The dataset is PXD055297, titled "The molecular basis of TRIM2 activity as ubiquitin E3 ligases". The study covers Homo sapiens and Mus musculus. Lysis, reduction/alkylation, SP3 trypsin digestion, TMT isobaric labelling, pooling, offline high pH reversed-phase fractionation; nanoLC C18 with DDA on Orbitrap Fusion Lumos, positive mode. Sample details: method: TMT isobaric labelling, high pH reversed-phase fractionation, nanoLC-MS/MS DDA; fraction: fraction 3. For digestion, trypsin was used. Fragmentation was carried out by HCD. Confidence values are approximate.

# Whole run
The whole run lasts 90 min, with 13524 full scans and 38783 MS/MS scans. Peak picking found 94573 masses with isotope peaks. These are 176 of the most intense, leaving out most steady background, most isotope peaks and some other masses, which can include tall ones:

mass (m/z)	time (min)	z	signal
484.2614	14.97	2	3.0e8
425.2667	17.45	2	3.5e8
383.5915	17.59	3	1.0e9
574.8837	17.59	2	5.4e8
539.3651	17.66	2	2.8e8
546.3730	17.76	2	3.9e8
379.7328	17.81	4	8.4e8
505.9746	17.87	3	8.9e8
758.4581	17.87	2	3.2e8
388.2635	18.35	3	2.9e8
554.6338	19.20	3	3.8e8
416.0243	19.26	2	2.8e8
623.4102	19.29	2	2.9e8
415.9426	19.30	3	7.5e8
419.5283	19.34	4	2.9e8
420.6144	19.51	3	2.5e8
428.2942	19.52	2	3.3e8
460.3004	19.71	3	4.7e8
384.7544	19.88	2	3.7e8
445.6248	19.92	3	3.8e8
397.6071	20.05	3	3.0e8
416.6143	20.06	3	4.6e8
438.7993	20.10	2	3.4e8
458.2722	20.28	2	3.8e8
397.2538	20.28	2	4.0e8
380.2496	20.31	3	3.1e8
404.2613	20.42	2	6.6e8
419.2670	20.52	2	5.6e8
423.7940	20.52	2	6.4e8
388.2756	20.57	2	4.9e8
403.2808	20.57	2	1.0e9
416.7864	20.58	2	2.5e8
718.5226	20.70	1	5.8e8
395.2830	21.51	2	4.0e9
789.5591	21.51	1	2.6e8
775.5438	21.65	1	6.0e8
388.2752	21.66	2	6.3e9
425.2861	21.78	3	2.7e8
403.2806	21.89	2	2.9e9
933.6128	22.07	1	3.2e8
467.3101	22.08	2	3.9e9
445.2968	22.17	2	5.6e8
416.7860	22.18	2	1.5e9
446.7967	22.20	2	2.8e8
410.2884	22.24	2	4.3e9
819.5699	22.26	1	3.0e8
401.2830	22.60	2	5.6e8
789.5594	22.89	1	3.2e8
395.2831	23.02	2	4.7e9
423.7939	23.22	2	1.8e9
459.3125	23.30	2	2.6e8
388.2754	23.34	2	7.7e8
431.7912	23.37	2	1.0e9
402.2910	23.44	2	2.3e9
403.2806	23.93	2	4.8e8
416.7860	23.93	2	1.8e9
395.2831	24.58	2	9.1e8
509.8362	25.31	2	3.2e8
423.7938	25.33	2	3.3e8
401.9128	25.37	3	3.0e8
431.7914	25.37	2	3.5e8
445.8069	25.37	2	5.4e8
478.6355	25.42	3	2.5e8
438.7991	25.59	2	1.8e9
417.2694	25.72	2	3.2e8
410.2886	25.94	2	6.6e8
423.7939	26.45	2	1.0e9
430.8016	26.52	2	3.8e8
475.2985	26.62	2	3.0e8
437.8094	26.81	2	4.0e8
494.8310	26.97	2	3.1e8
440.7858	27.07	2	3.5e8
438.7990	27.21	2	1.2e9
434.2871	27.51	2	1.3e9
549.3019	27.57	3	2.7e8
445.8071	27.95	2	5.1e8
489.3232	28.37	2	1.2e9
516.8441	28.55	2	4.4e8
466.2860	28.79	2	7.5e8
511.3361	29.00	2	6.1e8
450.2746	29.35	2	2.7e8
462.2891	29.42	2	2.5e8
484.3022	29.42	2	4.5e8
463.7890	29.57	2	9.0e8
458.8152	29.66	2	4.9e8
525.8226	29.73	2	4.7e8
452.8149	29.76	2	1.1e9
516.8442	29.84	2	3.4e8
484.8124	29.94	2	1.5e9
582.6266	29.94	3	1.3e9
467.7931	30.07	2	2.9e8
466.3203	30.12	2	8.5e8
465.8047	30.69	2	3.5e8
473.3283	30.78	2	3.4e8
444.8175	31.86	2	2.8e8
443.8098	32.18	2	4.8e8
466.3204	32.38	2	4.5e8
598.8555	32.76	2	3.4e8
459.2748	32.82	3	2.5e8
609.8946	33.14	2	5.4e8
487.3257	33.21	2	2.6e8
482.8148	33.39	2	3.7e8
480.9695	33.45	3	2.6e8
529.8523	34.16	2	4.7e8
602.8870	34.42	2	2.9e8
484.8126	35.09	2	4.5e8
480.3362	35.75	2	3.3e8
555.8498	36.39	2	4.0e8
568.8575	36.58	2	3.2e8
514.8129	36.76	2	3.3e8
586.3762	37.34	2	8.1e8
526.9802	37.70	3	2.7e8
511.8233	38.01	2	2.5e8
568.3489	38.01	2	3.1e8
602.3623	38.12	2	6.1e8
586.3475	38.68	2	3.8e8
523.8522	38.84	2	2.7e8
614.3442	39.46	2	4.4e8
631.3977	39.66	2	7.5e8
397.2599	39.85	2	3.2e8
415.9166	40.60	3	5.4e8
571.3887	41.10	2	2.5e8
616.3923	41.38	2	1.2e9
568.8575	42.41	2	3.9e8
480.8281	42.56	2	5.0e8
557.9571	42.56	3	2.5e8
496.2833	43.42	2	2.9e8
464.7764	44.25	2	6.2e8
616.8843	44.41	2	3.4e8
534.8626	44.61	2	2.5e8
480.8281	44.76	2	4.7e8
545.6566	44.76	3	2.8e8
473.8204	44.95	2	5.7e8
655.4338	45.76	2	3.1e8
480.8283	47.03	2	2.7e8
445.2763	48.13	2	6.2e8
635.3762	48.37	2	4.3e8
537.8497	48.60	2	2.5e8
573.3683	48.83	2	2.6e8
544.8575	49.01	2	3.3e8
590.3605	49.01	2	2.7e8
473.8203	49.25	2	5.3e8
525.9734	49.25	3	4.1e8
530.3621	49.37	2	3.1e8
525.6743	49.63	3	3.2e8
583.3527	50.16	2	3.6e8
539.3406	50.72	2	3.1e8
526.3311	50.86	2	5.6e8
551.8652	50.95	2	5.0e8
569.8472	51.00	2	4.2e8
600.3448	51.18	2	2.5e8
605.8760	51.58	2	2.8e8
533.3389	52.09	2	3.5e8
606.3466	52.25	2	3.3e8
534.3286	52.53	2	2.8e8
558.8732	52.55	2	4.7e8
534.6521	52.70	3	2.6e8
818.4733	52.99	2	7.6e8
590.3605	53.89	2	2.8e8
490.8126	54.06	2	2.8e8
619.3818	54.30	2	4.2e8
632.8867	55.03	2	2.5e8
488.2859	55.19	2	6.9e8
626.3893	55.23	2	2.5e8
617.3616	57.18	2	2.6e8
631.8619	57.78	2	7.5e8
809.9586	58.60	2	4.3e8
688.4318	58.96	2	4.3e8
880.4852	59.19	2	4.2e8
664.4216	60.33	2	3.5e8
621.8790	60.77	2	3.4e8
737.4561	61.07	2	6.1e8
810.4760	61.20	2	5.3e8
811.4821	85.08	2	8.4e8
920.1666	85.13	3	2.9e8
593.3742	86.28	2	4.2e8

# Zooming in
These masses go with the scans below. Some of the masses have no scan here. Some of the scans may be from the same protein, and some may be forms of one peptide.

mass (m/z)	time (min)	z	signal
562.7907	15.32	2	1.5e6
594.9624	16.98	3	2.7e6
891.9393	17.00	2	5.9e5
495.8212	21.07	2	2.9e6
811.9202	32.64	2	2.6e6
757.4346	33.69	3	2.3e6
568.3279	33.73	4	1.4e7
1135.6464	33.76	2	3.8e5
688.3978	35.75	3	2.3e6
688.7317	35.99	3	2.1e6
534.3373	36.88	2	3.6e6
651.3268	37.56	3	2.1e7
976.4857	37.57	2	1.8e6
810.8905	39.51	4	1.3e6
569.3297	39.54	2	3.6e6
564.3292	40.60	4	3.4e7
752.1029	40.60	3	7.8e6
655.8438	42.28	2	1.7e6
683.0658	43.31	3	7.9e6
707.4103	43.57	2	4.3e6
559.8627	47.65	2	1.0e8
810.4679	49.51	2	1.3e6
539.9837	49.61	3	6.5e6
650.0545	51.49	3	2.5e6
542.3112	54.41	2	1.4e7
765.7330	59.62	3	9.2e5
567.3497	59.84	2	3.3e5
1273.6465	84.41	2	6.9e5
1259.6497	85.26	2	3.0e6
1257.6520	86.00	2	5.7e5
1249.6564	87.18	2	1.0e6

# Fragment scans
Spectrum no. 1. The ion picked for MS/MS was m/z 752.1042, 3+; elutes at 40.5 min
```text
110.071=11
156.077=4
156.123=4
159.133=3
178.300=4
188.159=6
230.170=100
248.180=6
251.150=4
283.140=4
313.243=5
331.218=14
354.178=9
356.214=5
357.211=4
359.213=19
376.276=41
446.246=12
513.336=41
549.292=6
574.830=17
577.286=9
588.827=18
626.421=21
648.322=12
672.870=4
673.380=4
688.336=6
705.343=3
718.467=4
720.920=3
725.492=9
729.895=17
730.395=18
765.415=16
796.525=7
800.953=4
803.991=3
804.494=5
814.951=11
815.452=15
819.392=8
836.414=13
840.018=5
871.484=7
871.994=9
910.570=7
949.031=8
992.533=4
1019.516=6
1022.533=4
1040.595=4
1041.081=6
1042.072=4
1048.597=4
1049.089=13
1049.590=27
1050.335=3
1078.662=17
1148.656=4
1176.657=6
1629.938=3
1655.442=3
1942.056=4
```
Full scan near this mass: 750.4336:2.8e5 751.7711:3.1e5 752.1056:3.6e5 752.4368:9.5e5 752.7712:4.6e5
Identified fragments: {"y1 +K(+229.16)": 376.28, "y2 +H": 513.34, "y3 +L": 626.42, "y4 +V": 725.49, "y5 +A": 796.53, "y6 +N": 910.57, "y8 +PA": 1078.66, "y9^2 +K(+229.16)": 718.47, "y11^2 +GN": 803.99, "b1 +(+229.16)-E": 359.21, "b2 +S": 446.25, "b3 +M": 577.29, "b4 +A": 648.32, "b5 +G": 705.34, "b6 +N": 819.39, "b7 +K(+229.16)": 1176.66, "b7^2": 588.83, "b9^2 +PA": 672.87, "b10^2 +N": 729.90, "b11^2 +A": 765.42, "b12^2 +V": 814.95, "b13^2 +L": 871.48, "a1": 331.22, "a3": 549.29, "a7": 1148.66, "int. LH": 251.15, "int. PAN": 283.14, "int. PANA": 354.18, "immonium H": 110.07, "intact tag": 230.17, "b10^2 iso1": 730.40, "y11^2 iso1": 804.49, "b12^2 iso1": 815.45}
Suggested sequence: (+229.16)-ESMAGNK(+229.16)PANAVLHK(+229.16)
Confidence: 99%
Not ruled out: none
Protein: Chromodomain-helicase-DNA-binding protein 4 (Chd4, Q6PDQ2)

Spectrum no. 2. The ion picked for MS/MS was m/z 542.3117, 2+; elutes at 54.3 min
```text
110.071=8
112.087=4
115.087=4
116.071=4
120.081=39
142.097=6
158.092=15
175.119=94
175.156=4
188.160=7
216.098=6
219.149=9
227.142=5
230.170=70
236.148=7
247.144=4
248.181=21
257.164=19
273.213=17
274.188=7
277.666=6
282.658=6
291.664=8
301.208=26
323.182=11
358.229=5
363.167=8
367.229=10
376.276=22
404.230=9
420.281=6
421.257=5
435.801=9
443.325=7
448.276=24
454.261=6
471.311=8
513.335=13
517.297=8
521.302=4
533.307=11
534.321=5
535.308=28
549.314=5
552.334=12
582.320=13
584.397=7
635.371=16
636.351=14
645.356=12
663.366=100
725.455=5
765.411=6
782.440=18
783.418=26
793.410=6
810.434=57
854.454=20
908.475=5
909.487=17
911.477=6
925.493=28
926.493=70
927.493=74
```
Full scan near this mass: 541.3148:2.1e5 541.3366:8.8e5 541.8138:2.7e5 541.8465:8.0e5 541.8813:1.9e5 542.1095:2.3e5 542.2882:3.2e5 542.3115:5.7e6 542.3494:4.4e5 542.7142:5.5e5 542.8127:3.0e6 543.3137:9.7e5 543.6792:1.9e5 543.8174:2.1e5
Identified fragments: {"y1 +R": 175.12, "y2 +V": 274.19, "y3 +F": 421.26, "y4 +Q": 549.31, "y5 +S": 636.35, "y6 +F": 783.42, "b1 +(+229.16)-A": 301.21, "b2 +F": 448.28, "b3 +S": 535.31, "b4 +Q": 663.37, "b5 +F": 810.43, "y1-17": 158.09, "y2-17": 257.16, "y3-17": 404.23, "y6-18": 765.41, "b3-18": 517.30, "b4-18": 645.36, "b5-17": 793.41, "a1": 273.21, "a2": 420.28, "a4": 635.37, "a5": 782.44, "prec-18^2": 533.31, "int. SQ": 216.10, "int. FV-28": 219.15, "int. FV": 247.14, "int. FSQ": 363.17, "immonium R-17": 112.09, "immonium F": 120.08, "intact tag": 230.17}
Suggested sequence: (+229.16)-AFSQFVR
Confidence: 99%
Not ruled out: none
Protein: Chromodomain-helicase-DNA-binding protein 4 (Chd4, Q6PDQ2)

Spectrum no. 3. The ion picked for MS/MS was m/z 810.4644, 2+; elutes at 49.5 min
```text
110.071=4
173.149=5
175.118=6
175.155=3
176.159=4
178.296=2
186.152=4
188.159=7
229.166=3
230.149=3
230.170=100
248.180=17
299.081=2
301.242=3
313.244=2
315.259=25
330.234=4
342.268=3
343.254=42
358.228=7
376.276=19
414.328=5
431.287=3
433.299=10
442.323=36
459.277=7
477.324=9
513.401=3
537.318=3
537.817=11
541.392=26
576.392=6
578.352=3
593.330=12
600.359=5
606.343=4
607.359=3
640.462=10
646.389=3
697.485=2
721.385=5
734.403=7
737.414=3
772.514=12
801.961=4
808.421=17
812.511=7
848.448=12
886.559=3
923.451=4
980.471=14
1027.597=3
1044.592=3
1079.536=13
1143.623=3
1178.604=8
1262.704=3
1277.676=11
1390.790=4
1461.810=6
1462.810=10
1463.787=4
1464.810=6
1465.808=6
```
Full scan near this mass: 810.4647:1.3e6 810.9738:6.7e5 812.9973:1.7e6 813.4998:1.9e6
Identified fragments: {"y1 +K(+229.16)": 376.28, "y2 +G": 433.30, "y3 +C(+57.02)": 593.33, "y4 +Q": 721.39, "y5 +S": 808.42, "y6 +D": 923.45, "y7 +G": 980.47, "y8 +V": 1079.54, "y9 +V": 1178.60, "y10 +V": 1277.68, "b1 +(+229.16)-I": 343.25, "b2 +V": 442.32, "b3 +V": 541.39, "b4 +V": 640.46, "b5 +G": 697.49, "b6 +D": 812.51, "b8 +SQ": 1027.60, "a1": 315.26, "a2": 414.33, "a3": 513.40, "prec-17^2": 801.96, "intact tag": 230.17}
Suggested sequence: (+229.16)-IVVVGDSQC(+57.02)GK(+229.16)
Confidence: 99%
Not ruled out: none
Protein: Rho-related GTP-binding protein RhoE (Rnd3, P61588)

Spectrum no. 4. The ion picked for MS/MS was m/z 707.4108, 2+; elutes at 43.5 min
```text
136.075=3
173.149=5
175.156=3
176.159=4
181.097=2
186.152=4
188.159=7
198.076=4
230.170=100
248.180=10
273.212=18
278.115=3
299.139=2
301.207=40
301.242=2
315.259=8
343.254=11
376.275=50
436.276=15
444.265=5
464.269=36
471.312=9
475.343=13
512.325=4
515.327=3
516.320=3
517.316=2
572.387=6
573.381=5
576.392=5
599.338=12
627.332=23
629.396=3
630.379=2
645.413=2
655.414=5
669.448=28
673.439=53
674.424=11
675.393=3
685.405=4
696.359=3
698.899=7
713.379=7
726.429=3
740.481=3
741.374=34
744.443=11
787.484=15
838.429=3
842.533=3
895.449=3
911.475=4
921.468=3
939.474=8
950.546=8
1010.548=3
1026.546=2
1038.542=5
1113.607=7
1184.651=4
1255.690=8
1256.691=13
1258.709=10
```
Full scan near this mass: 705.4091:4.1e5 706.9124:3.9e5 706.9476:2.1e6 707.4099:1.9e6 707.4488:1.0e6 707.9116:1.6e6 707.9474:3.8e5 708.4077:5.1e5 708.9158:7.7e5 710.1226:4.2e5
Identified fragments: {"y1 +K(+229.16)": 376.28, "y2 +V": 475.34, "y3 +T": 576.39, "y4 +P": 673.44, "y5 +N": 787.48, "y6 +Y": 950.55, "y7 +Y": 1113.61, "b1 +(+229.16)-A": 301.21, "b2 +Y": 464.27, "b3 +Y": 627.33, "b4 +N": 741.37, "b5 +P": 838.43, "b6 +T": 939.47, "b7 +V": 1038.54, "b6-18": 921.47, "a1": 273.21, "a2": 436.28, "a3": 599.34, "a4": 713.38, "a6": 911.48, "a7": 1010.55, "prec-17^2": 698.90, "int. YN": 278.12, "immonium Y": 136.08, "intact tag": 230.17}
Suggested sequence: (+229.16)-AYYNPTVK(+229.16)
Confidence: 99%
Not ruled out: none
Protein: Disintegrin and metalloproteinase domain-containing protein 17 (Adam17, Q9Z0F8)

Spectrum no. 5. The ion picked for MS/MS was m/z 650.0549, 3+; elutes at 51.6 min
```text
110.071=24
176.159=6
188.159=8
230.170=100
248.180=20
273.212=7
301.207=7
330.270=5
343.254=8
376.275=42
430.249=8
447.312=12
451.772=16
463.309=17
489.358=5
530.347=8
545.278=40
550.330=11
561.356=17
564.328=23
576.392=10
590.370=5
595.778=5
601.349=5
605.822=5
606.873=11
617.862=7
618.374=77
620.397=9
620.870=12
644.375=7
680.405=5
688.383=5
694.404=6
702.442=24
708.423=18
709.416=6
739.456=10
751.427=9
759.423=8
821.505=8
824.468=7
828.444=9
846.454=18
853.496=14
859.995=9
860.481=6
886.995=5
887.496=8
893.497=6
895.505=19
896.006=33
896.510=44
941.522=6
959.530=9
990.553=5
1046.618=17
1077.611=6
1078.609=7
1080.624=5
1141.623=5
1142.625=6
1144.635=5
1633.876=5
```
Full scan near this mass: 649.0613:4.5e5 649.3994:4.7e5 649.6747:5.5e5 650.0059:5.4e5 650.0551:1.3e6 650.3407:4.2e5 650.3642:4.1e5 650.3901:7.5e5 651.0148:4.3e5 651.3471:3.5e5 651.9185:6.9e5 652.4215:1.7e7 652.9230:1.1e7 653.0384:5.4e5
Identified fragments: {"y1 +K(+229.16)": 376.28, "y2 +A": 447.31, "y3 +N": 561.36, "y4 +F": 708.42, "y5 +L": 821.51, "y7 +PQ": 1046.62, "y8^2 +K(+229.16)": 702.44, "y10^2 +ED": 824.47, "b1 +(+229.16)-A": 301.21, "b2 +E": 430.25, "b3 +D": 545.28, "b4^2 +K(+229.16)": 451.77, "b6^2 +PQ": 564.33, "b7^2 +L": 620.87, "b8^2 +F": 694.40, "b9^2 +N": 751.43, "a1": 273.21, "prec-17^3": 644.38, "intact tag": 230.17}
Suggested sequence: (+229.16)-AEDK(+229.16)PQLFNAK(+229.16)
Confidence: 99%
Not ruled out: none
Protein: Isoform 2 of Protein FAM171B (Fam171b, Q14CH0-2) (or a close relative)

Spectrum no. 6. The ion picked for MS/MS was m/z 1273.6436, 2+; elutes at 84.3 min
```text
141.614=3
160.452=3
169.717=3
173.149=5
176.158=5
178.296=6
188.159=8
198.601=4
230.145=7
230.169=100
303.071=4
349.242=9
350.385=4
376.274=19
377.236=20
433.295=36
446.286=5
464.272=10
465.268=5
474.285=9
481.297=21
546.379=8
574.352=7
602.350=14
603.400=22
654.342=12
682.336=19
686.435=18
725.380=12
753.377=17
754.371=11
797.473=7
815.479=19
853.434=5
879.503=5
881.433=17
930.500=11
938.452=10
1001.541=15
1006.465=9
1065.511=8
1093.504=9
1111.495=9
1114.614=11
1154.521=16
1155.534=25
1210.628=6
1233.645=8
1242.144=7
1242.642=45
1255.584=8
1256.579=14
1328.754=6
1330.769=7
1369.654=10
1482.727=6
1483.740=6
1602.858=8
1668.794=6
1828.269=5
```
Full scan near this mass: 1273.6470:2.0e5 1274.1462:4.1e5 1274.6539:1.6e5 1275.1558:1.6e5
Identified fragments: {"y1 +K(+229.16)": 376.27, "y2 +G": 433.30, "y3 +L": 546.38, "y4 +G": 603.40, "b1 +(+229.16)-F": 377.24, "b2 +S": 464.27, "b3 +W(+31.99)": 682.34, "b4 +A": 753.38, "b5 +Q": 881.43, "b6 +G": 938.45, "b8 +TD": 1154.52, "b9 +T": 1255.58, "y5-64": 686.44, "y6-64": 815.48, "y7-64": 930.50, "y8-64": 1001.54, "y11-64": 1328.75, "a1": 349.24, "a3": 654.34, "a4": 725.38, "a5": 853.43, "intact tag": 230.17}
Suggested sequence: (+229.16)-FSW(+31.99)AQGTDTILADEM(+15.99)GLGK(+229.16)
Confidence: 90%
Not ruled out: none
Protein: Chromodomain-helicase-DNA-binding protein 4 (Chd4, Q6PDQ2) (or a close relative)

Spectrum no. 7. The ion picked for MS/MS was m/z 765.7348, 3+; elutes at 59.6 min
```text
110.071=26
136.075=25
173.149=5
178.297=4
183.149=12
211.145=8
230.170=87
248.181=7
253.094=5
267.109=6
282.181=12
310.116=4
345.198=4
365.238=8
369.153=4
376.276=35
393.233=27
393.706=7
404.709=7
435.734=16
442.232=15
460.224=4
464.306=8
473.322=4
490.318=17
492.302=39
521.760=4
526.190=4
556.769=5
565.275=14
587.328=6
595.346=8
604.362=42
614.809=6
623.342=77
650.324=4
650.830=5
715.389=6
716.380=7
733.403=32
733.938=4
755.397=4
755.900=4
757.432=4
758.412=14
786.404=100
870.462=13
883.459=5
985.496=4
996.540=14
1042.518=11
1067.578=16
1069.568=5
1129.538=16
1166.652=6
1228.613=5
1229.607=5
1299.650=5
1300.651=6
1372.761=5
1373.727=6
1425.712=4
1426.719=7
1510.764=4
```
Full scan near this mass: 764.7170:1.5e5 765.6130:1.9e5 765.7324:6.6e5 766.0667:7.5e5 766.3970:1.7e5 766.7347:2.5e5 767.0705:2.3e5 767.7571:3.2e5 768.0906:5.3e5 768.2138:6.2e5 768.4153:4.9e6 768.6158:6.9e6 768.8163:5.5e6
Identified fragments: {"y1 +K(+229.16)": 376.28, "y2 +N": 490.32, "y3 +N": 604.36, "y4 +E": 733.40, "y5 +H": 870.46, "y5^2": 435.73, "y6 +D": 985.50, "y7 +G": 1042.52, "y7^2": 521.76, "y8 +S": 1129.54, "y8^2": 565.28, "y9 +V": 1228.61, "y9^2": 614.81, "y10 +A": 1299.65, "y10^2": 650.32, "y12^2 +PI": 755.40, "b1 +(+229.16)-Y": 393.23, "b2 +V": 492.30, "b3 +M": 623.34, "b4 +Y": 786.40, "b5 +P": 883.46, "b6 +I": 996.54, "b7 +A": 1067.58, "b8 +V": 1166.65, "y4-18": 715.39, "y4-17": 716.38, "a1": 365.24, "a2": 464.31, "a3": 595.35, "a4": 758.41, "int. PI-28": 183.15, "int. PI": 211.15, "int. DH": 253.09, "int. HE": 267.11, "int. PIA": 282.18, "int. GDH": 310.12, "immonium H": 110.07, "immonium Y": 136.08, "intact tag": 230.17, "y10^2 iso1": 650.83, "y12^2 iso1": 755.90, "y9 iso1": 1229.61, "y10 iso1": 1300.65}
Suggested sequence: (+229.16)-YVMYPIAVSGDHENNK(+229.16)
Confidence: 99%
Not ruled out: none
Protein: Disintegrin and metalloproteinase domain-containing protein 17 (Adam17, Q9Z0F8)

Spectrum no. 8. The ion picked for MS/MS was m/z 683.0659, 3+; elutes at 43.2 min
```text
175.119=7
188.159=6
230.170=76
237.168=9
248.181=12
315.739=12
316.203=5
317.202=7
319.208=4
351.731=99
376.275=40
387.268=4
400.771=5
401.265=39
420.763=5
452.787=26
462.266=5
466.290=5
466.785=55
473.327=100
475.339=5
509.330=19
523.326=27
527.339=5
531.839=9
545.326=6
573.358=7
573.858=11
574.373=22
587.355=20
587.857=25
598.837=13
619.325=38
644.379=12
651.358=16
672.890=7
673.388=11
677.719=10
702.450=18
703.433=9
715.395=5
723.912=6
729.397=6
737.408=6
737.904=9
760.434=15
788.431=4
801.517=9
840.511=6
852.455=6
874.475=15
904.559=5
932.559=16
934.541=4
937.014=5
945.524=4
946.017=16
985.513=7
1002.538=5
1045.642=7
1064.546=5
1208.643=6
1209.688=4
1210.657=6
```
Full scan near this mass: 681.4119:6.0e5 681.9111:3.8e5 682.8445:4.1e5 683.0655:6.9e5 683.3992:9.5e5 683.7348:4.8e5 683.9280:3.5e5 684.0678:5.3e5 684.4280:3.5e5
Identified fragments: {"y1 +K(+229.16)": 376.28, "y2 +P": 473.33, "y2^2": 237.17, "y3 +T": 574.37, "y5 +GE": 760.43, "y6 +N": 874.48, "y7 +Q": 1002.54, "b2 +(+229.16)-K(+229.16)D": 702.45, "b2^2": 351.73, "b3 +V": 801.52, "b3^2": 401.27, "b4 +M": 932.56, "b4^2": 466.79, "b5 +L": 1045.64, "b5^2": 523.33, "b6^2 +Q": 587.36, "b7^2 +N": 644.38, "b8^2 +G": 672.89, "b9^2 +E": 737.41, "y7-17": 985.51, "intact tag": 230.17, "b6^2 iso1": 587.86, "b8^2 iso1": 673.39, "b9^2 iso1": 737.90}
Suggested sequence: (+229.16)-K(+229.16)DVMLQNGETPK(+229.16)
Confidence: 99%
Not ruled out: none
Protein: Chromodomain-helicase-DNA-binding protein 4 (Chd4, Q6PDQ2)

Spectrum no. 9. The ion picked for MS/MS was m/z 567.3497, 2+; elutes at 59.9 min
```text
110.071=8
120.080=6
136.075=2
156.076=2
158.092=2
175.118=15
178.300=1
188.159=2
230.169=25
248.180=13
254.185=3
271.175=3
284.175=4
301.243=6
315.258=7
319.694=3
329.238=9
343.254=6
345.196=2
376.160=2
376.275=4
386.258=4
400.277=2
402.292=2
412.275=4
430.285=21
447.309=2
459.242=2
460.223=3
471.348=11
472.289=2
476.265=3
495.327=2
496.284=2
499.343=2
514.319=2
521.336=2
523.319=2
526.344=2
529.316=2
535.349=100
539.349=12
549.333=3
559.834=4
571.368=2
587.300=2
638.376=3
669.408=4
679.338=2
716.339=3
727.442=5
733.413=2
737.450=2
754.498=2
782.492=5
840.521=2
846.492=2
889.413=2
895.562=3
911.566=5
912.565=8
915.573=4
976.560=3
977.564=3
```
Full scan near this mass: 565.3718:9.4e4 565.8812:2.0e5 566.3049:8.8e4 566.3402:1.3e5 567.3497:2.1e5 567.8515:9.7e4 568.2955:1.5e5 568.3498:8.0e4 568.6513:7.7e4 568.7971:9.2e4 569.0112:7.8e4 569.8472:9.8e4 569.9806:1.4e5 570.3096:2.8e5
Identified fragments: {"y1 +R": 175.12, "b1 +(+229.16)-I": 343.25, "b2 +G": 400.28, "b3 +V": 499.34, "b5 +M(+15.99)S": 733.41, "b6 +L": 846.49, "y1-17": 158.09, "y2-17": 271.18, "y7-64": 727.44, "b5-64": 669.41, "b6-64": 782.49, "a1": 315.26, "a3": 471.35, "prec-64^2": 535.35, "intact tag": 230.17}
Suggested sequence: (+229.16)-IGVM(+15.99)SLIR
Confidence: 90%
Not ruled out: none
Protein: Chromodomain-helicase-DNA-binding protein 4 (Chd4, Q6PDQ2)

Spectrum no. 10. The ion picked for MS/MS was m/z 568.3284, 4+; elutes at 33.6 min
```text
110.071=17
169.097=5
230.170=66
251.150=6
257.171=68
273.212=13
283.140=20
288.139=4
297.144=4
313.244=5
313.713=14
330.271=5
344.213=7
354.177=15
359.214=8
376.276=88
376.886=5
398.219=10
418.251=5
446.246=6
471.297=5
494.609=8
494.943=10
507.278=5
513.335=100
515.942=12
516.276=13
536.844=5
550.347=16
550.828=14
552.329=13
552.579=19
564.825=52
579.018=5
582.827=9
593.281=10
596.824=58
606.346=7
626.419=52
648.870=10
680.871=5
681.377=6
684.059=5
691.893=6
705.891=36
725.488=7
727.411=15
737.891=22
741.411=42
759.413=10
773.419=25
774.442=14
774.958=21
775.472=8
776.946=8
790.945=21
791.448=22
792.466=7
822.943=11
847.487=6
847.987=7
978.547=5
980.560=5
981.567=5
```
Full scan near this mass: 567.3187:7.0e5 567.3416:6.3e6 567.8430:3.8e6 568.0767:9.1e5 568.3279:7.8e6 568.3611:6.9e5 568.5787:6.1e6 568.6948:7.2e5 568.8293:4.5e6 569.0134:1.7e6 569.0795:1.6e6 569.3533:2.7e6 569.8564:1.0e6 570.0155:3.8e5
Compared with scan 1, this peptide measures about 15.99 Da heavier. Shared peaks include that scan's b1, b2, y1, y2, y3 and y4. Shifted by that mass, divided by the ion's charge: that scan's b3 to 593.28, b7^2 to 596.82, b9^2 to 680.87, b10^2 to 737.89, b12^2 to 822.94.
Identified fragments: {"y1 +K(+229.16)": 376.28, "y2 +H": 513.34, "y2^2": 257.17, "y3 +L": 626.42, "y3^2": 313.71, "y4 +V": 725.49, "b1 +(+229.16)-E": 359.21, "b2 +S": 446.25, "b3 +M(+15.99)": 593.28, "b7^2": 596.82, "b9^2 +PA": 680.87, "b10^2 +N": 737.89, "b12^2 +AV": 822.94, "a2": 418.25, "prec-64^4": 552.33, "int. PA": 169.10, "int. LH": 251.15, "int. PAN": 283.14, "int. PANA": 354.18, "immonium H": 110.07, "intact tag": 230.17, "prec-64^4 iso1": 552.58, "b9^2 iso1": 681.38}
Suggested sequence: (+229.16)-ESM(+15.99)AGNK(+229.16)PANAVLHK(+229.16)
Confidence: 99%
Not ruled out: none
Protein: Chromodomain-helicase-DNA-binding protein 4 (Chd4, Q6PDQ2)

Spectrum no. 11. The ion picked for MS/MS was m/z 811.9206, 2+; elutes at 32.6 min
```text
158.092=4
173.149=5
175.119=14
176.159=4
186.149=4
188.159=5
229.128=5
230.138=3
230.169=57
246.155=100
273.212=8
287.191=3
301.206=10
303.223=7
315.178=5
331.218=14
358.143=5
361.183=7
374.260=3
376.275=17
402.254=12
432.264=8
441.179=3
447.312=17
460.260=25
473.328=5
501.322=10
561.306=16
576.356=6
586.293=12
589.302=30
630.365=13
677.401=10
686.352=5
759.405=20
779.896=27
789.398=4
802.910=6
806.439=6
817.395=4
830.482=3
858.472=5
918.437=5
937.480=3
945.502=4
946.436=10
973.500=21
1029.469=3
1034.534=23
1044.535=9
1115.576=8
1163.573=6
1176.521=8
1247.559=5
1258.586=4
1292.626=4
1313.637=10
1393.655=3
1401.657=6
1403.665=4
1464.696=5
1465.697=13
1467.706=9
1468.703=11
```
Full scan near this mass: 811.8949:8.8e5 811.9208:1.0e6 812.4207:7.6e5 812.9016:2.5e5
Identified fragments: {"y1 +K(+229.16)": 376.28, "y2 +A": 447.31, "y3 +E": 576.36, "y4 +T": 677.40, "y5 +E": 806.44, "y6 +M": 937.48, "y7 +P": 1034.53, "y8 +E": 1163.57, "y9 +E": 1292.63, "b1 +(+229.16)-T": 331.22, "b2 +E": 460.26, "b3 +E": 589.30, "b4 +P": 686.35, "b5 +M": 817.40, "b6 +E": 946.44, "b8 +TE": 1176.52, "b9 +A": 1247.56, "b7-18": 1029.47, "a1": 303.22, "a2": 432.26, "a3": 561.31, "a5": 789.40, "a6": 918.44, "prec-18^2": 802.91, "int. EPM": 358.14, "intact tag": 230.17}
Suggested sequence: (+229.16)-TEEPMETEAK(+229.16)
Confidence: 99%
Not ruled out: none
Protein: Chromodomain-helicase-DNA-binding protein 4 (Chd4, Q6PDQ2)

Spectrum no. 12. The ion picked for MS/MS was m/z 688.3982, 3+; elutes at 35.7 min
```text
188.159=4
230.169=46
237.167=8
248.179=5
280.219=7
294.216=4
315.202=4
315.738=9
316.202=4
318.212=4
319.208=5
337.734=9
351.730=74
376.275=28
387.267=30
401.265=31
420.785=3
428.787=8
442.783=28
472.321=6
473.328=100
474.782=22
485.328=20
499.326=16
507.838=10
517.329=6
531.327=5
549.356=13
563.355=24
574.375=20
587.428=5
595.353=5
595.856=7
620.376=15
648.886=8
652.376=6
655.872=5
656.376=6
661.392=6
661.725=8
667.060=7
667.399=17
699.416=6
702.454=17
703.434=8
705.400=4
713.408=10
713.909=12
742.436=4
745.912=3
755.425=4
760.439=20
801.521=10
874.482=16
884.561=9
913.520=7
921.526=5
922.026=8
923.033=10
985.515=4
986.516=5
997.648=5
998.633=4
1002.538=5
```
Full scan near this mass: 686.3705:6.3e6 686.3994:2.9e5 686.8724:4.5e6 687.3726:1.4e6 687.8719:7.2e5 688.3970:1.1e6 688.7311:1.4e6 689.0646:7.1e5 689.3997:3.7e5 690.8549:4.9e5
Compared with scan 8, this peptide measures about 16.00 Da heavier. Recurring here: scan 8's b3^2, y1, y2, y2^2, y3, y5, y6 and y7. Shifted by that mass, divided by the ion's charge: scan 8's b4^2 to 474.78, b5^2 to 531.33, b6^2 to 595.35, b7^2 to 652.38.
Identified fragments: {"y1 +K(+229.16)": 376.28, "y2 +P": 473.33, "y2^2": 237.17, "y3 +T": 574.38, "y5 +GE": 760.44, "y6 +N": 874.48, "y7 +Q": 1002.54, "b1 +(+229.16)-K(+229.16)": 587.43, "b1^2": 294.22, "b2 +D": 702.45, "b2^2": 351.73, "b3 +V": 801.52, "b3^2": 401.27, "b4^2 +M(+15.99)": 474.78, "b5^2 +L": 531.33, "b6^2 +Q": 595.35, "b7^2 +N": 652.38, "y5-18": 742.44, "y7-17": 985.52, "b4-64": 884.56, "b5-64": 997.65, "prec-64^3": 667.06, "intact tag": 230.17, "b6^2 iso1": 595.86, "y7-17 iso1": 986.52}
Suggested sequence: (+229.16)-K(+229.16)DVM(+15.99)LQNGETPK(+229.16)
Confidence: 99%
Not ruled out: none
Protein: Chromodomain-helicase-DNA-binding protein 4 (Chd4, Q6PDQ2)

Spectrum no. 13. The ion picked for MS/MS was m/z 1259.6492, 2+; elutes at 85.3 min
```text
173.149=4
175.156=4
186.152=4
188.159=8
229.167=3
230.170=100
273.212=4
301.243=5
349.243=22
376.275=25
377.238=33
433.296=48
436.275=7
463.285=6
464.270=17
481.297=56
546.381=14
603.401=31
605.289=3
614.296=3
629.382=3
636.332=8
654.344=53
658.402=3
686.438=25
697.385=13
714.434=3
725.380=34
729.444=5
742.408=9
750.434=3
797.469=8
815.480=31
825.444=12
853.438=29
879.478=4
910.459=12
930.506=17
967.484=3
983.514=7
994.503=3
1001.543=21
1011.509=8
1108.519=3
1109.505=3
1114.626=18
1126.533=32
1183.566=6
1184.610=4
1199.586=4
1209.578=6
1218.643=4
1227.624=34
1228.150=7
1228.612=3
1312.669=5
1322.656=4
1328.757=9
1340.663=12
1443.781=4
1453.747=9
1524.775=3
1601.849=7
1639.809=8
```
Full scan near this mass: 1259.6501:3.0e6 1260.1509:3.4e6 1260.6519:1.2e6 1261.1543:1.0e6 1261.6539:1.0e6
Compared with scan 6, the neutral mass is about 27.99 Da lighter. Recurring here: scan 6's b1, b2, y1, y2, y3 and y4. Moved by the same mass: that scan's b3 to 654.34, b4 to 725.38, b5 to 853.44, b6 to 910.46, b8 to 1126.53.
Identified fragments: {"y1 +K(+229.16)": 376.28, "y2 +G": 433.30, "y3 +L": 546.38, "y4 +G": 603.40, "y5 +M(+15.99)": 750.43, "y6 +E": 879.48, "y7 +D": 994.50, "b1 +(+229.16)-F": 377.24, "b2 +S": 464.27, "b3 +W(+3.99)": 654.34, "b4 +A": 725.38, "b5 +Q": 853.44, "b6 +G": 910.46, "b7 +T": 1011.51, "b8 +D": 1126.53, "b10 +TI": 1340.66, "b11 +L": 1453.75, "b12 +A": 1524.78, "b13 +D": 1639.81, "y5-64": 686.44, "y6-64": 815.48, "y7-64": 930.51, "y8-64": 1001.54, "y9-64": 1114.63, "y11-64": 1328.76, "y12-64": 1443.78, "y14-64": 1601.85, "b3-18": 636.33, "b8-18": 1108.52, "b8-17": 1109.51, "b9-18": 1209.58, "b10-18": 1322.66, "a1": 349.24, "a2": 436.28, "a4": 697.39, "a5": 825.44, "a7": 983.51, "a10": 1312.67, "intact tag": 230.17}
Suggested sequence: (+229.16)-FSW(+3.99)AQGTDTILADEM(+15.99)GLGK(+229.16)
Confidence: 90%
Not ruled out: none
Protein: Chromodomain-helicase-DNA-binding protein 4 (Chd4, Q6PDQ2) (or a close relative)

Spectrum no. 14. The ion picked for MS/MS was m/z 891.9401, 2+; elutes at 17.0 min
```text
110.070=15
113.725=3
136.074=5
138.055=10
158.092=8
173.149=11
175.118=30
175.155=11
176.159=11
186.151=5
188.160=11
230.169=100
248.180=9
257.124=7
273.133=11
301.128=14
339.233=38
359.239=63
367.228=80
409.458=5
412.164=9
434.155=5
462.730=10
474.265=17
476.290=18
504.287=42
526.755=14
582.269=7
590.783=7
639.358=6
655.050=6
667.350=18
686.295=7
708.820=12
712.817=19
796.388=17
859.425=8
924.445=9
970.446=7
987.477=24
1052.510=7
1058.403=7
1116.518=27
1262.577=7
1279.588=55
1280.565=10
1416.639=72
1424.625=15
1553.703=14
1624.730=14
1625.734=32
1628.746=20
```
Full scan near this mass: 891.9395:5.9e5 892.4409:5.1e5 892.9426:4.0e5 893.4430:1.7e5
Identified fragments: {"y1 +R": 175.12, "y3 +LA": 359.24, "y4 +D": 474.27, "y7 +QQE": 859.43, "y8 +Q": 987.48, "y9 +E": 1116.52, "y10 +Y": 1279.59, "y11 +H": 1416.64, "y11^2": 708.82, "b1 +(+229.16)-H": 367.23, "b2 +H": 504.29, "b3 +Y": 667.35, "b4 +E": 796.39, "b5 +Q": 924.45, "b6 +Q": 1052.51, "b6^2": 526.76, "b7^2 +Q": 590.78, "b9 +ED": 1424.63, "b9^2": 712.82, "y1-17": 158.09, "y8-17": 970.45, "b7-17^2": 582.27, "a1": 339.23, "a2": 476.29, "a3": 639.36, "int. QQ": 257.12, "int. HY-28": 273.13, "int. HY": 301.13, "immonium H": 110.07, "immonium Y": 136.07, "intact tag": 230.17}
Suggested sequence: (+229.16)-HHYEQQQEDLAR
Confidence: 99%
Not ruled out: none
Protein: Chromodomain-helicase-DNA-binding protein 4 (Chd4, Q6PDQ2) (or a close relative)

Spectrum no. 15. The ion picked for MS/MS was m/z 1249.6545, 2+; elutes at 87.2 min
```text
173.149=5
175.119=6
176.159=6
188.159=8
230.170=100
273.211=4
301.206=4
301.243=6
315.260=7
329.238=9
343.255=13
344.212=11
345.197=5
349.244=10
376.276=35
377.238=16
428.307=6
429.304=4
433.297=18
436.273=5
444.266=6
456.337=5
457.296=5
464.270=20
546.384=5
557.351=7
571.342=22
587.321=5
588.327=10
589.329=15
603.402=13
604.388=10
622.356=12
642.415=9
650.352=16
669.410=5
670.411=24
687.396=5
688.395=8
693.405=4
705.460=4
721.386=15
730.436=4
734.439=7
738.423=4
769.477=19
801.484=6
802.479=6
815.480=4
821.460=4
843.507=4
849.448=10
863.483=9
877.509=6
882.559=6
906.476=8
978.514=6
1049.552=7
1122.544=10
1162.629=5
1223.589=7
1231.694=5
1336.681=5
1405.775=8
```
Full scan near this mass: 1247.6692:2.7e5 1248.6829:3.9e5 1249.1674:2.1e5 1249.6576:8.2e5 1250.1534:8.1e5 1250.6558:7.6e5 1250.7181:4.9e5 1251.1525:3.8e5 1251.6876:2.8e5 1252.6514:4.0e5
Compared with scan 13, this peptide measures about 19.99 Da lighter. Shared peaks include that scan's b1, b2, y1, y2, y3 and y4.
Identified fragments: {"y1 +K(+229.16)": 376.28, "y2 +G": 433.30, "y3 +L": 546.38, "y4 +G": 603.40, "y5 +M": 734.44, "y6 +E": 863.48, "y7 +D": 978.51, "y8 +A": 1049.55, "y9 +L": 1162.63, "b1 +(+229.16)-F": 377.24, "b2 +S": 464.27, "b3 +W": 650.35, "b4 +A": 721.39, "b5 +Q": 849.45, "b6 +G": 906.48, "b8 +TD": 1122.54, "b9 +T": 1223.59, "b10 +I": 1336.68, "a1": 349.24, "a2": 436.27, "a3": 622.36, "intact tag": 230.17}
Suggested sequence: (+229.16)-FSWAQGTDTILADEMGLGK(+229.16)
Confidence: 99%
Not ruled out: none
Protein: Chromodomain-helicase-DNA-binding protein 4 (Chd4, Q6PDQ2) (or a close relative)

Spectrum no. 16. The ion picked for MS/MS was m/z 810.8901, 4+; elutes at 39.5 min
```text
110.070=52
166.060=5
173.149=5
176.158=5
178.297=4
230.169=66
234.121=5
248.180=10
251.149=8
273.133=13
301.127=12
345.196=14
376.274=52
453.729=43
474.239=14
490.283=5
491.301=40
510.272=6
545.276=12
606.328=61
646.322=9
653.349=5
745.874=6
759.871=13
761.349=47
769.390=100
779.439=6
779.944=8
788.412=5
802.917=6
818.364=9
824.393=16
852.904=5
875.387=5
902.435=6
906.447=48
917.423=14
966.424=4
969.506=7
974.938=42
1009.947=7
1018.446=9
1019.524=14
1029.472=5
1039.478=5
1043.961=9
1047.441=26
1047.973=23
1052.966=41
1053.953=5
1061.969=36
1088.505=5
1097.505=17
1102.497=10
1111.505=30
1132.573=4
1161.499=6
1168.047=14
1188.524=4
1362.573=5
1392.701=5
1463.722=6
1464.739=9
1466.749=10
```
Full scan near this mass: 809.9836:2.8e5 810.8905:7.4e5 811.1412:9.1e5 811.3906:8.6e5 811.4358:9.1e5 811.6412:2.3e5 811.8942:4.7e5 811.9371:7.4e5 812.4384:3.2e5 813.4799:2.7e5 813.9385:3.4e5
Identified fragments: {"y1 +K(+229.16)": 376.27, "y2 +D": 491.30, "y3 +D": 606.33, "y4 +Y": 769.39, "y5 +H": 906.45, "y5^2": 453.73, "y6 +I": 1019.52, "y6^2": 510.27, "b1 +(+229.16)-D": 345.20, "b2 +E": 474.24, "b3 +A": 545.28, "b4 +T": 646.32, "b5 +D": 761.35, "b6 +G": 818.36, "b7 +G": 875.39, "b9 +GD": 1047.44, "b11^2 +NK(+229.16)": 759.87, "b12^2 +E": 824.39, "b13^2 +G": 852.90, "b14^2 +E": 917.42, "b15^2 +D": 974.94, "b16^2 +S": 1018.45, "b17^2 +S": 1061.97, "b18^2 +V": 1111.51, "b19^2 +I": 1168.05, "b15-17^2": 966.42, "b16-17^2": 1009.95, "b17-18^2": 1052.97, "b18-18^2": 1102.50, "int. IH": 251.15, "int. HY-28": 273.13, "int. HY": 301.13, "immonium H": 110.07, "intact tag": 230.17}
Suggested sequence: (+229.16)-DEATDGGGDNK(+229.16)EGEDSSVIHYDDK(+229.16)
Confidence: 99%
Not ruled out: none
Protein: Chromodomain-helicase-DNA-binding protein 4 (Chd4, Q6PDQ2)

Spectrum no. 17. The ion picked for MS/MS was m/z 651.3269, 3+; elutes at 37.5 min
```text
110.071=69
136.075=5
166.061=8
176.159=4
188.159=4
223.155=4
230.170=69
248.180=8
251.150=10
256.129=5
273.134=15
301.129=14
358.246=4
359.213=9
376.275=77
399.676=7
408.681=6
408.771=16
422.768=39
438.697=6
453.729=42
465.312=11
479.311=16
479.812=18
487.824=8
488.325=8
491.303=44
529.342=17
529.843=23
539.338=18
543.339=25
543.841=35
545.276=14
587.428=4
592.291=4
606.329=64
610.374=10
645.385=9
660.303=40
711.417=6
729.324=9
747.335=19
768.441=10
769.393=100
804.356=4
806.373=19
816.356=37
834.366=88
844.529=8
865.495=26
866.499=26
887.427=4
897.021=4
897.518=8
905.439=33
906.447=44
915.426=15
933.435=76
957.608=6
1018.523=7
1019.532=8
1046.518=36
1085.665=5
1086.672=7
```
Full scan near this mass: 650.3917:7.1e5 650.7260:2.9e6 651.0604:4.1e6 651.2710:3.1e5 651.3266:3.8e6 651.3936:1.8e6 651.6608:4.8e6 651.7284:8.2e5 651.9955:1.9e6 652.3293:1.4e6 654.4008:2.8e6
Relative to scan 16, this peptide measures about 1288.57 Da lighter. Recurring here: that scan's y1, y2, y3, y4, y5, y5^2 and y6.
Identified fragments: {"y1 +K(+229.16)": 376.28, "y2 +D": 491.30, "y3 +D": 606.33, "y4 +Y": 769.39, "y5 +H": 906.45, "y5^2": 453.73, "y6 +I": 1019.53, "b1 +(+229.16)-E": 359.21, "b3 +GE": 545.28, "b4 +D": 660.30, "b5 +S": 747.34, "b6 +S": 834.37, "b7 +V": 933.44, "b8 +I": 1046.52, "b9^2 +H": 592.29, "b5-18": 729.32, "b6-18": 816.36, "b7-18": 915.43, "a6": 806.37, "a7": 905.44, "a8": 1018.52, "int. IH-28": 223.16, "int. IH": 251.15, "int. HY-28": 273.13, "int. HY": 301.13, "immonium H": 110.07, "immonium Y": 136.08, "intact tag": 230.17}
Suggested sequence: (+229.16)-EGEDSSVIHYDDK(+229.16)
Confidence: 99%
Not ruled out: none
Protein: Chromodomain-helicase-DNA-binding protein 4 (Chd4, Q6PDQ2)

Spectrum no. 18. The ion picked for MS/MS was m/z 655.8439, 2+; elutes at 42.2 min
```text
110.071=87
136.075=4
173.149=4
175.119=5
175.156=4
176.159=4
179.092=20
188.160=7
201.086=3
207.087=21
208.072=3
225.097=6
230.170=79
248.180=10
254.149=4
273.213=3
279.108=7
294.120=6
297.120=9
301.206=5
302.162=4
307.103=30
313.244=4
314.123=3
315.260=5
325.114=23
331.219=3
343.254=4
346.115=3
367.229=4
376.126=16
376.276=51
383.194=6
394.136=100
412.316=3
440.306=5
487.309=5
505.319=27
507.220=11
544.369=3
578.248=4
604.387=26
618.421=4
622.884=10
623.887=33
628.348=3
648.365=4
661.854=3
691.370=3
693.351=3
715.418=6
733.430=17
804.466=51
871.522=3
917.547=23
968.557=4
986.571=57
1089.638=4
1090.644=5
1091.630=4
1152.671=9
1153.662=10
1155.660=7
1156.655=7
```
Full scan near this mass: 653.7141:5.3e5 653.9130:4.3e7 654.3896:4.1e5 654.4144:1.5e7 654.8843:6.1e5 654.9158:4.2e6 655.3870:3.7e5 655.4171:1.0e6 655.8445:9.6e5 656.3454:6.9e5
Identified fragments: no ion series assigned
Suggested sequence: unknown

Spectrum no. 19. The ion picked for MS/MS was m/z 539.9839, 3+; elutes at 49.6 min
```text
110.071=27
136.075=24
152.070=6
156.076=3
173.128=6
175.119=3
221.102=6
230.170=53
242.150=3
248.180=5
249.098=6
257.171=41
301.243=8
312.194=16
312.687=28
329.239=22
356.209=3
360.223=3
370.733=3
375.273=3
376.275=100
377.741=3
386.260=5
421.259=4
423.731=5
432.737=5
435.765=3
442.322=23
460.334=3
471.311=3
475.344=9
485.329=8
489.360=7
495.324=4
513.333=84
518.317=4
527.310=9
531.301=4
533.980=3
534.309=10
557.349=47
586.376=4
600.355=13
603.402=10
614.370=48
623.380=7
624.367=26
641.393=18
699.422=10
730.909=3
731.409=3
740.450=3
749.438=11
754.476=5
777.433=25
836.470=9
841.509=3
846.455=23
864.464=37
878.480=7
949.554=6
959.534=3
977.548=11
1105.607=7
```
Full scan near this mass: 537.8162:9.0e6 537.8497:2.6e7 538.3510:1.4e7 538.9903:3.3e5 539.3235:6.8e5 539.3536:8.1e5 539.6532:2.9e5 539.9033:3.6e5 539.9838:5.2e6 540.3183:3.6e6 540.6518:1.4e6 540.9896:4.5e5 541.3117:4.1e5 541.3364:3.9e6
Identified fragments: {"y1 +K(+229.16)": 376.28, "y2 +H": 513.33, "y2^2": 257.17, "y3 +Q": 641.39, "y4 +L": 754.48, "y4^2": 377.74, "y5 +S": 841.51, "y5^2": 421.26, "y7^2 +GY": 531.30, "b1 +(+229.16)-V": 329.24, "b2 +L": 442.32, "b3 +N(+0.98)": 557.35, "b4 +G": 614.37, "b5 +Y": 777.43, "b6 +S": 864.46, "b7 +L": 977.55, "b8 +Q": 1105.61, "y2-18": 495.32, "y3-18": 623.38, "y3-17": 624.37, "y3-17^2": 312.69, "b6-18": 846.46, "b7-18": 959.53, "a1": 301.24, "a4": 586.38, "a5": 749.44, "a6": 836.47, "a7": 949.55, "prec-18^3": 533.98, "prec-17^3": 534.31, "int. LQ": 242.15, "immonium H": 110.07, "immonium Y": 136.08, "intact tag": 230.17}
Suggested sequence: (+229.16)-VLN(+0.98)GYSLQHK(+229.16)
Confidence: 99%
Not ruled out: none
Protein: Chromodomain-helicase-DNA-binding protein 4 (Chd4, Q6PDQ2)

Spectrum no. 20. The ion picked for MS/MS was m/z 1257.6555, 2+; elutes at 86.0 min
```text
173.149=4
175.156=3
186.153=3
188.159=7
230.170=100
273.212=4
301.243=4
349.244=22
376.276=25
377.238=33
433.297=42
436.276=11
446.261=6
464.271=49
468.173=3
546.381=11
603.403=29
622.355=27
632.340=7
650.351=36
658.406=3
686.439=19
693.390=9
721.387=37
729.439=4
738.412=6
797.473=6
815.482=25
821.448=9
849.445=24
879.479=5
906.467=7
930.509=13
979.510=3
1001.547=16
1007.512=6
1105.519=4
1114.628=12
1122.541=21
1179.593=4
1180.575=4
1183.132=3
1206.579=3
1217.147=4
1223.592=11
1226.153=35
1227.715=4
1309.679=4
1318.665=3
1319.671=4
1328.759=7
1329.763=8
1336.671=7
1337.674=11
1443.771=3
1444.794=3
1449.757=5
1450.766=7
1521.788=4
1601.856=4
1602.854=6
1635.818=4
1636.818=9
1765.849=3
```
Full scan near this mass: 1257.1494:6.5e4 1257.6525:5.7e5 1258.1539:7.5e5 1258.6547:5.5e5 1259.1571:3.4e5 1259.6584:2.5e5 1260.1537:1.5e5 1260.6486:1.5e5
Relative to scan 13, this peptide measures about 3.99 Da lighter. The peaks in common include scan 13's b1, b2, y1, y2, y3, y4 and y6. Shifted by that mass: scan 13's b3 to 650.35, b4 to 721.39, b5 to 849.45, b6 to 906.47, b7 to 1007.51.
Identified fragments: {"y1 +K(+229.16)": 376.28, "y2 +G": 433.30, "y3 +L": 546.38, "y4 +G": 603.40, "y6 +EM(+15.99)": 879.48, "b1 +(+229.16)-F": 377.24, "b2 +S": 464.27, "b3 +W": 650.35, "b4 +A": 721.39, "b5 +Q": 849.45, "b6 +G": 906.47, "b7 +T": 1007.51, "b8 +D": 1122.54, "b9 +T": 1223.59, "b10 +I": 1336.67, "b11 +L": 1449.76, "b13 +AD": 1635.82, "y5-64": 686.44, "y6-64": 815.48, "y7-64": 930.51, "y8-64": 1001.55, "y9-64": 1114.63, "y10-64": 1227.72, "y11-64": 1328.76, "y14-64": 1601.86, "b2-18": 446.26, "b3-18": 632.34, "b8-17": 1105.52, "b10-18": 1318.67, "a1": 349.24, "a2": 436.28, "a3": 622.36, "a4": 693.39, "a5": 821.45, "intact tag": 230.17, "b10-18 iso1": 1319.67, "y11-64 iso1": 1329.76, "b10 iso1": 1337.67, "b11 iso1": 1450.77, "y14-64 iso1": 1602.85}
Suggested sequence: (+229.16)-FSWAQGTDTILADEM(+15.99)GLGK(+229.16)
Confidence: 99%
Not ruled out: none
Protein: Chromodomain-helicase-DNA-binding protein 4 (Chd4, Q6PDQ2) (or a close relative)

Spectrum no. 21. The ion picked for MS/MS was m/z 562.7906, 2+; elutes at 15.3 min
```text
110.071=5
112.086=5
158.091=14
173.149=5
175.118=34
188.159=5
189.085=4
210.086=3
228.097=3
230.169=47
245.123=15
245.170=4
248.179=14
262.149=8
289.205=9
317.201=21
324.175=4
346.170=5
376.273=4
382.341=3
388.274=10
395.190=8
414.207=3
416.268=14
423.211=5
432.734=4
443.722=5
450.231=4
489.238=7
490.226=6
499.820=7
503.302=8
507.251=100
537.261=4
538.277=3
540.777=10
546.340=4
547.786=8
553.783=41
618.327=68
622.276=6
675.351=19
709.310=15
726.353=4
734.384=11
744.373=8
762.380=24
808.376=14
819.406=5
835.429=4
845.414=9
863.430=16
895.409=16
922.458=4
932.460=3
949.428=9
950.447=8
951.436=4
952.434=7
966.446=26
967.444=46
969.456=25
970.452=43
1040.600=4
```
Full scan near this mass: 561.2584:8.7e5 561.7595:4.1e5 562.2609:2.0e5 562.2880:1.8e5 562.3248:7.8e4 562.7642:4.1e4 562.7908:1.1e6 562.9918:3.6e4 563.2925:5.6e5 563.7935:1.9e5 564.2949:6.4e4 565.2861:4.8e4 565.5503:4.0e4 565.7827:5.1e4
Identified fragments: {"y1 +R": 175.12, "y2 +S": 262.15, "y4 +ST": 450.23, "y5 +G": 507.25, "y6 +D": 622.28, "y7 +S": 709.31, "y8 +V": 808.38, "b1 +(+229.16)-S": 317.20, "b2 +V": 416.27, "b3 +S": 503.30, "b4 +D": 618.33, "b5 +G": 675.35, "b6 +S": 762.38, "b7 +T": 863.43, "y1-17": 158.09, "y2-17": 245.12, "y3-17": 346.17, "y5-18": 489.24, "y5-17": 490.23, "b6-18": 744.37, "b7-18": 845.41, "a1": 289.21, "a2": 388.27, "a6": 734.38, "a7": 835.43, "prec-18^2": 553.78, "int. ST": 189.09, "immonium R-17": 112.09, "intact tag": 230.17}
Suggested sequence: (+229.16)-SVSDGSTSR
Confidence: 99%
Not ruled out: none
Protein: Chromodomain-helicase-DNA-binding protein 4 (Chd4, Q6PDQ2)

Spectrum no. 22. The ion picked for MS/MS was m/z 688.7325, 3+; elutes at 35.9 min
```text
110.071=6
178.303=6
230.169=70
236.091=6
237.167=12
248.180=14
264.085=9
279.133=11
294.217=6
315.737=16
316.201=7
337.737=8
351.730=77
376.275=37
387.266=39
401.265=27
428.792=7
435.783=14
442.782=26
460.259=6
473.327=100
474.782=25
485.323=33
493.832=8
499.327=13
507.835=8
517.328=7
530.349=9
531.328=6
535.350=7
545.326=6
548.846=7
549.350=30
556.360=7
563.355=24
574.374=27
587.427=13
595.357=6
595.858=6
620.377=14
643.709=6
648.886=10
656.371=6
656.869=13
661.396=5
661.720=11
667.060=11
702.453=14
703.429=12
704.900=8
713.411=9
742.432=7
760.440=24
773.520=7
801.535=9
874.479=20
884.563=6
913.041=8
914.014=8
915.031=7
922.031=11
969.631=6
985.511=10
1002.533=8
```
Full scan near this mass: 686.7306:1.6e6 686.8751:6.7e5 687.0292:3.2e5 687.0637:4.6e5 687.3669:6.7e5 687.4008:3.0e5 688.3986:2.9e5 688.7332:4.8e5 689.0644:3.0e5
Identified fragments: {"y1 +K(+229.16)": 376.28, "y2 +P": 473.33, "y2^2": 237.17, "y3 +T": 574.37, "y5 +GE": 760.44, "y6 +N": 874.48, "y7 +Q": 1002.53, "b1 +(+229.16)-K(+229.16)": 587.43, "b1^2": 294.22, "b2 +D": 702.45, "b2^2": 351.73, "b3^2 +V": 401.27, "b4^2 +M(+15.99)": 474.78, "b5^2 +L": 531.33, "b6^2 +Q": 595.36, "y3-18": 556.36, "y5-18": 742.43, "y7-17": 985.51, "b4-64": 884.56, "a3": 773.52, "prec-64^3": 667.06, "intact tag": 230.17, "b6^2 iso1": 595.86}
Suggested sequence: (+229.16)-K(+229.16)DVM(+15.99)LQNGETPK(+229.16) isolated at M+1
Confidence: 99%
Not ruled out: none
Protein: Chromodomain-helicase-DNA-binding protein 4 (Chd4, Q6PDQ2)

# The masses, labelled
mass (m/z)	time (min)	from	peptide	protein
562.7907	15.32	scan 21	(+229.16)-SVSDGSTSR	Chd4
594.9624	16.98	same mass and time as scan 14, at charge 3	(+229.16)-HHYEQQQEDLAR	Chd4 (or a close relative)
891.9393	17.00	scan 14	(+229.16)-HHYEQQQEDLAR	Chd4 (or a close relative)
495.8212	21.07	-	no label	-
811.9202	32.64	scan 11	(+229.16)-TEEPMETEAK(+229.16)	Chd4
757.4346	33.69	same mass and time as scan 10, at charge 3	(+229.16)-ESM(+15.99)AGNK(+229.16)PANAVLHK(+229.16)	Chd4
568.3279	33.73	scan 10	(+229.16)-ESM(+15.99)AGNK(+229.16)PANAVLHK(+229.16)	Chd4
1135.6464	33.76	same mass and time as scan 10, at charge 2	(+229.16)-ESM(+15.99)AGNK(+229.16)PANAVLHK(+229.16)	Chd4
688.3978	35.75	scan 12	(+229.16)-K(+229.16)DVM(+15.99)LQNGETPK(+229.16)	Chd4
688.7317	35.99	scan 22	(+229.16)-K(+229.16)DVM(+15.99)LQNGETPK(+229.16) isolated at M+1	Chd4
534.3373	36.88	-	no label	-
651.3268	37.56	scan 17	(+229.16)-EGEDSSVIHYDDK(+229.16)	Chd4
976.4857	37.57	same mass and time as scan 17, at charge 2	(+229.16)-EGEDSSVIHYDDK(+229.16)	Chd4
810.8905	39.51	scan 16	(+229.16)-DEATDGGGDNK(+229.16)EGEDSSVIHYDDK(+229.16)	Chd4
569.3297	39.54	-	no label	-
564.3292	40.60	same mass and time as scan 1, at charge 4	(+229.16)-ESMAGNK(+229.16)PANAVLHK(+229.16)	Chd4
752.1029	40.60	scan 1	(+229.16)-ESMAGNK(+229.16)PANAVLHK(+229.16)	Chd4
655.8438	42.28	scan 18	no label	-
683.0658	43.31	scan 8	(+229.16)-K(+229.16)DVMLQNGETPK(+229.16)	Chd4
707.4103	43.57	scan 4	(+229.16)-AYYNPTVK(+229.16)	Adam17
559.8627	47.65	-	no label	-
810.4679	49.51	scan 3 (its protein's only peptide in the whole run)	(+229.16)-IVVVGDSQC(+57.02)GK(+229.16)	Rnd3 (rests on one peptide)
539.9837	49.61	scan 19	(+229.16)-VLN(+0.98)GYSLQHK(+229.16)	Chd4
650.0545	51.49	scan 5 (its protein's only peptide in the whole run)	(+229.16)-AEDK(+229.16)PQLFNAK(+229.16)	Fam171b (or a close relative) (rests on one peptide)
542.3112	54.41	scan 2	(+229.16)-AFSQFVR	Chd4
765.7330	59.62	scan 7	(+229.16)-YVMYPIAVSGDHENNK(+229.16)	Adam17
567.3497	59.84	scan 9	(+229.16)-IGVM(+15.99)SLIR	Chd4
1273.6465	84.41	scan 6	(+229.16)-FSW(+31.99)AQGTDTILADEM(+15.99)GLGK(+229.16)	Chd4 (or a close relative)
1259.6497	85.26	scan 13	(+229.16)-FSW(+3.99)AQGTDTILADEM(+15.99)GLGK(+229.16)	Chd4 (or a close relative)
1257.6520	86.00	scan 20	(+229.16)-FSWAQGTDTILADEM(+15.99)GLGK(+229.16)	Chd4 (or a close relative)
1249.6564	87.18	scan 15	(+229.16)-FSWAQGTDTILADEMGLGK(+229.16)	Chd4 (or a close relative)

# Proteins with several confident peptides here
- Scans 1, 2, 6, 8, 9, 10, 11, 12, 13, 14, 15, 16, 17, 19, 20, 21 and 22: 11 peptides of Chromodomain-helicase-DNA-binding protein 4 (Chd4, Q6PDQ2). These scans cover residues 173-179, 323-331, 732-750, 881-890, 1222-1245, 1313-1324, 1489-1496, 1630-1639, 1673-1684 and 1841-1855 of its 1915 residues. 2 of the peptides could also come from a close relative.
- Scans 4 and 7: 2 peptides of Disintegrin and metalloproteinase domain-containing protein 17 (Adam17, Q9Z0F8). These scans cover residues 368-375 and 433-448 of its 827 residues.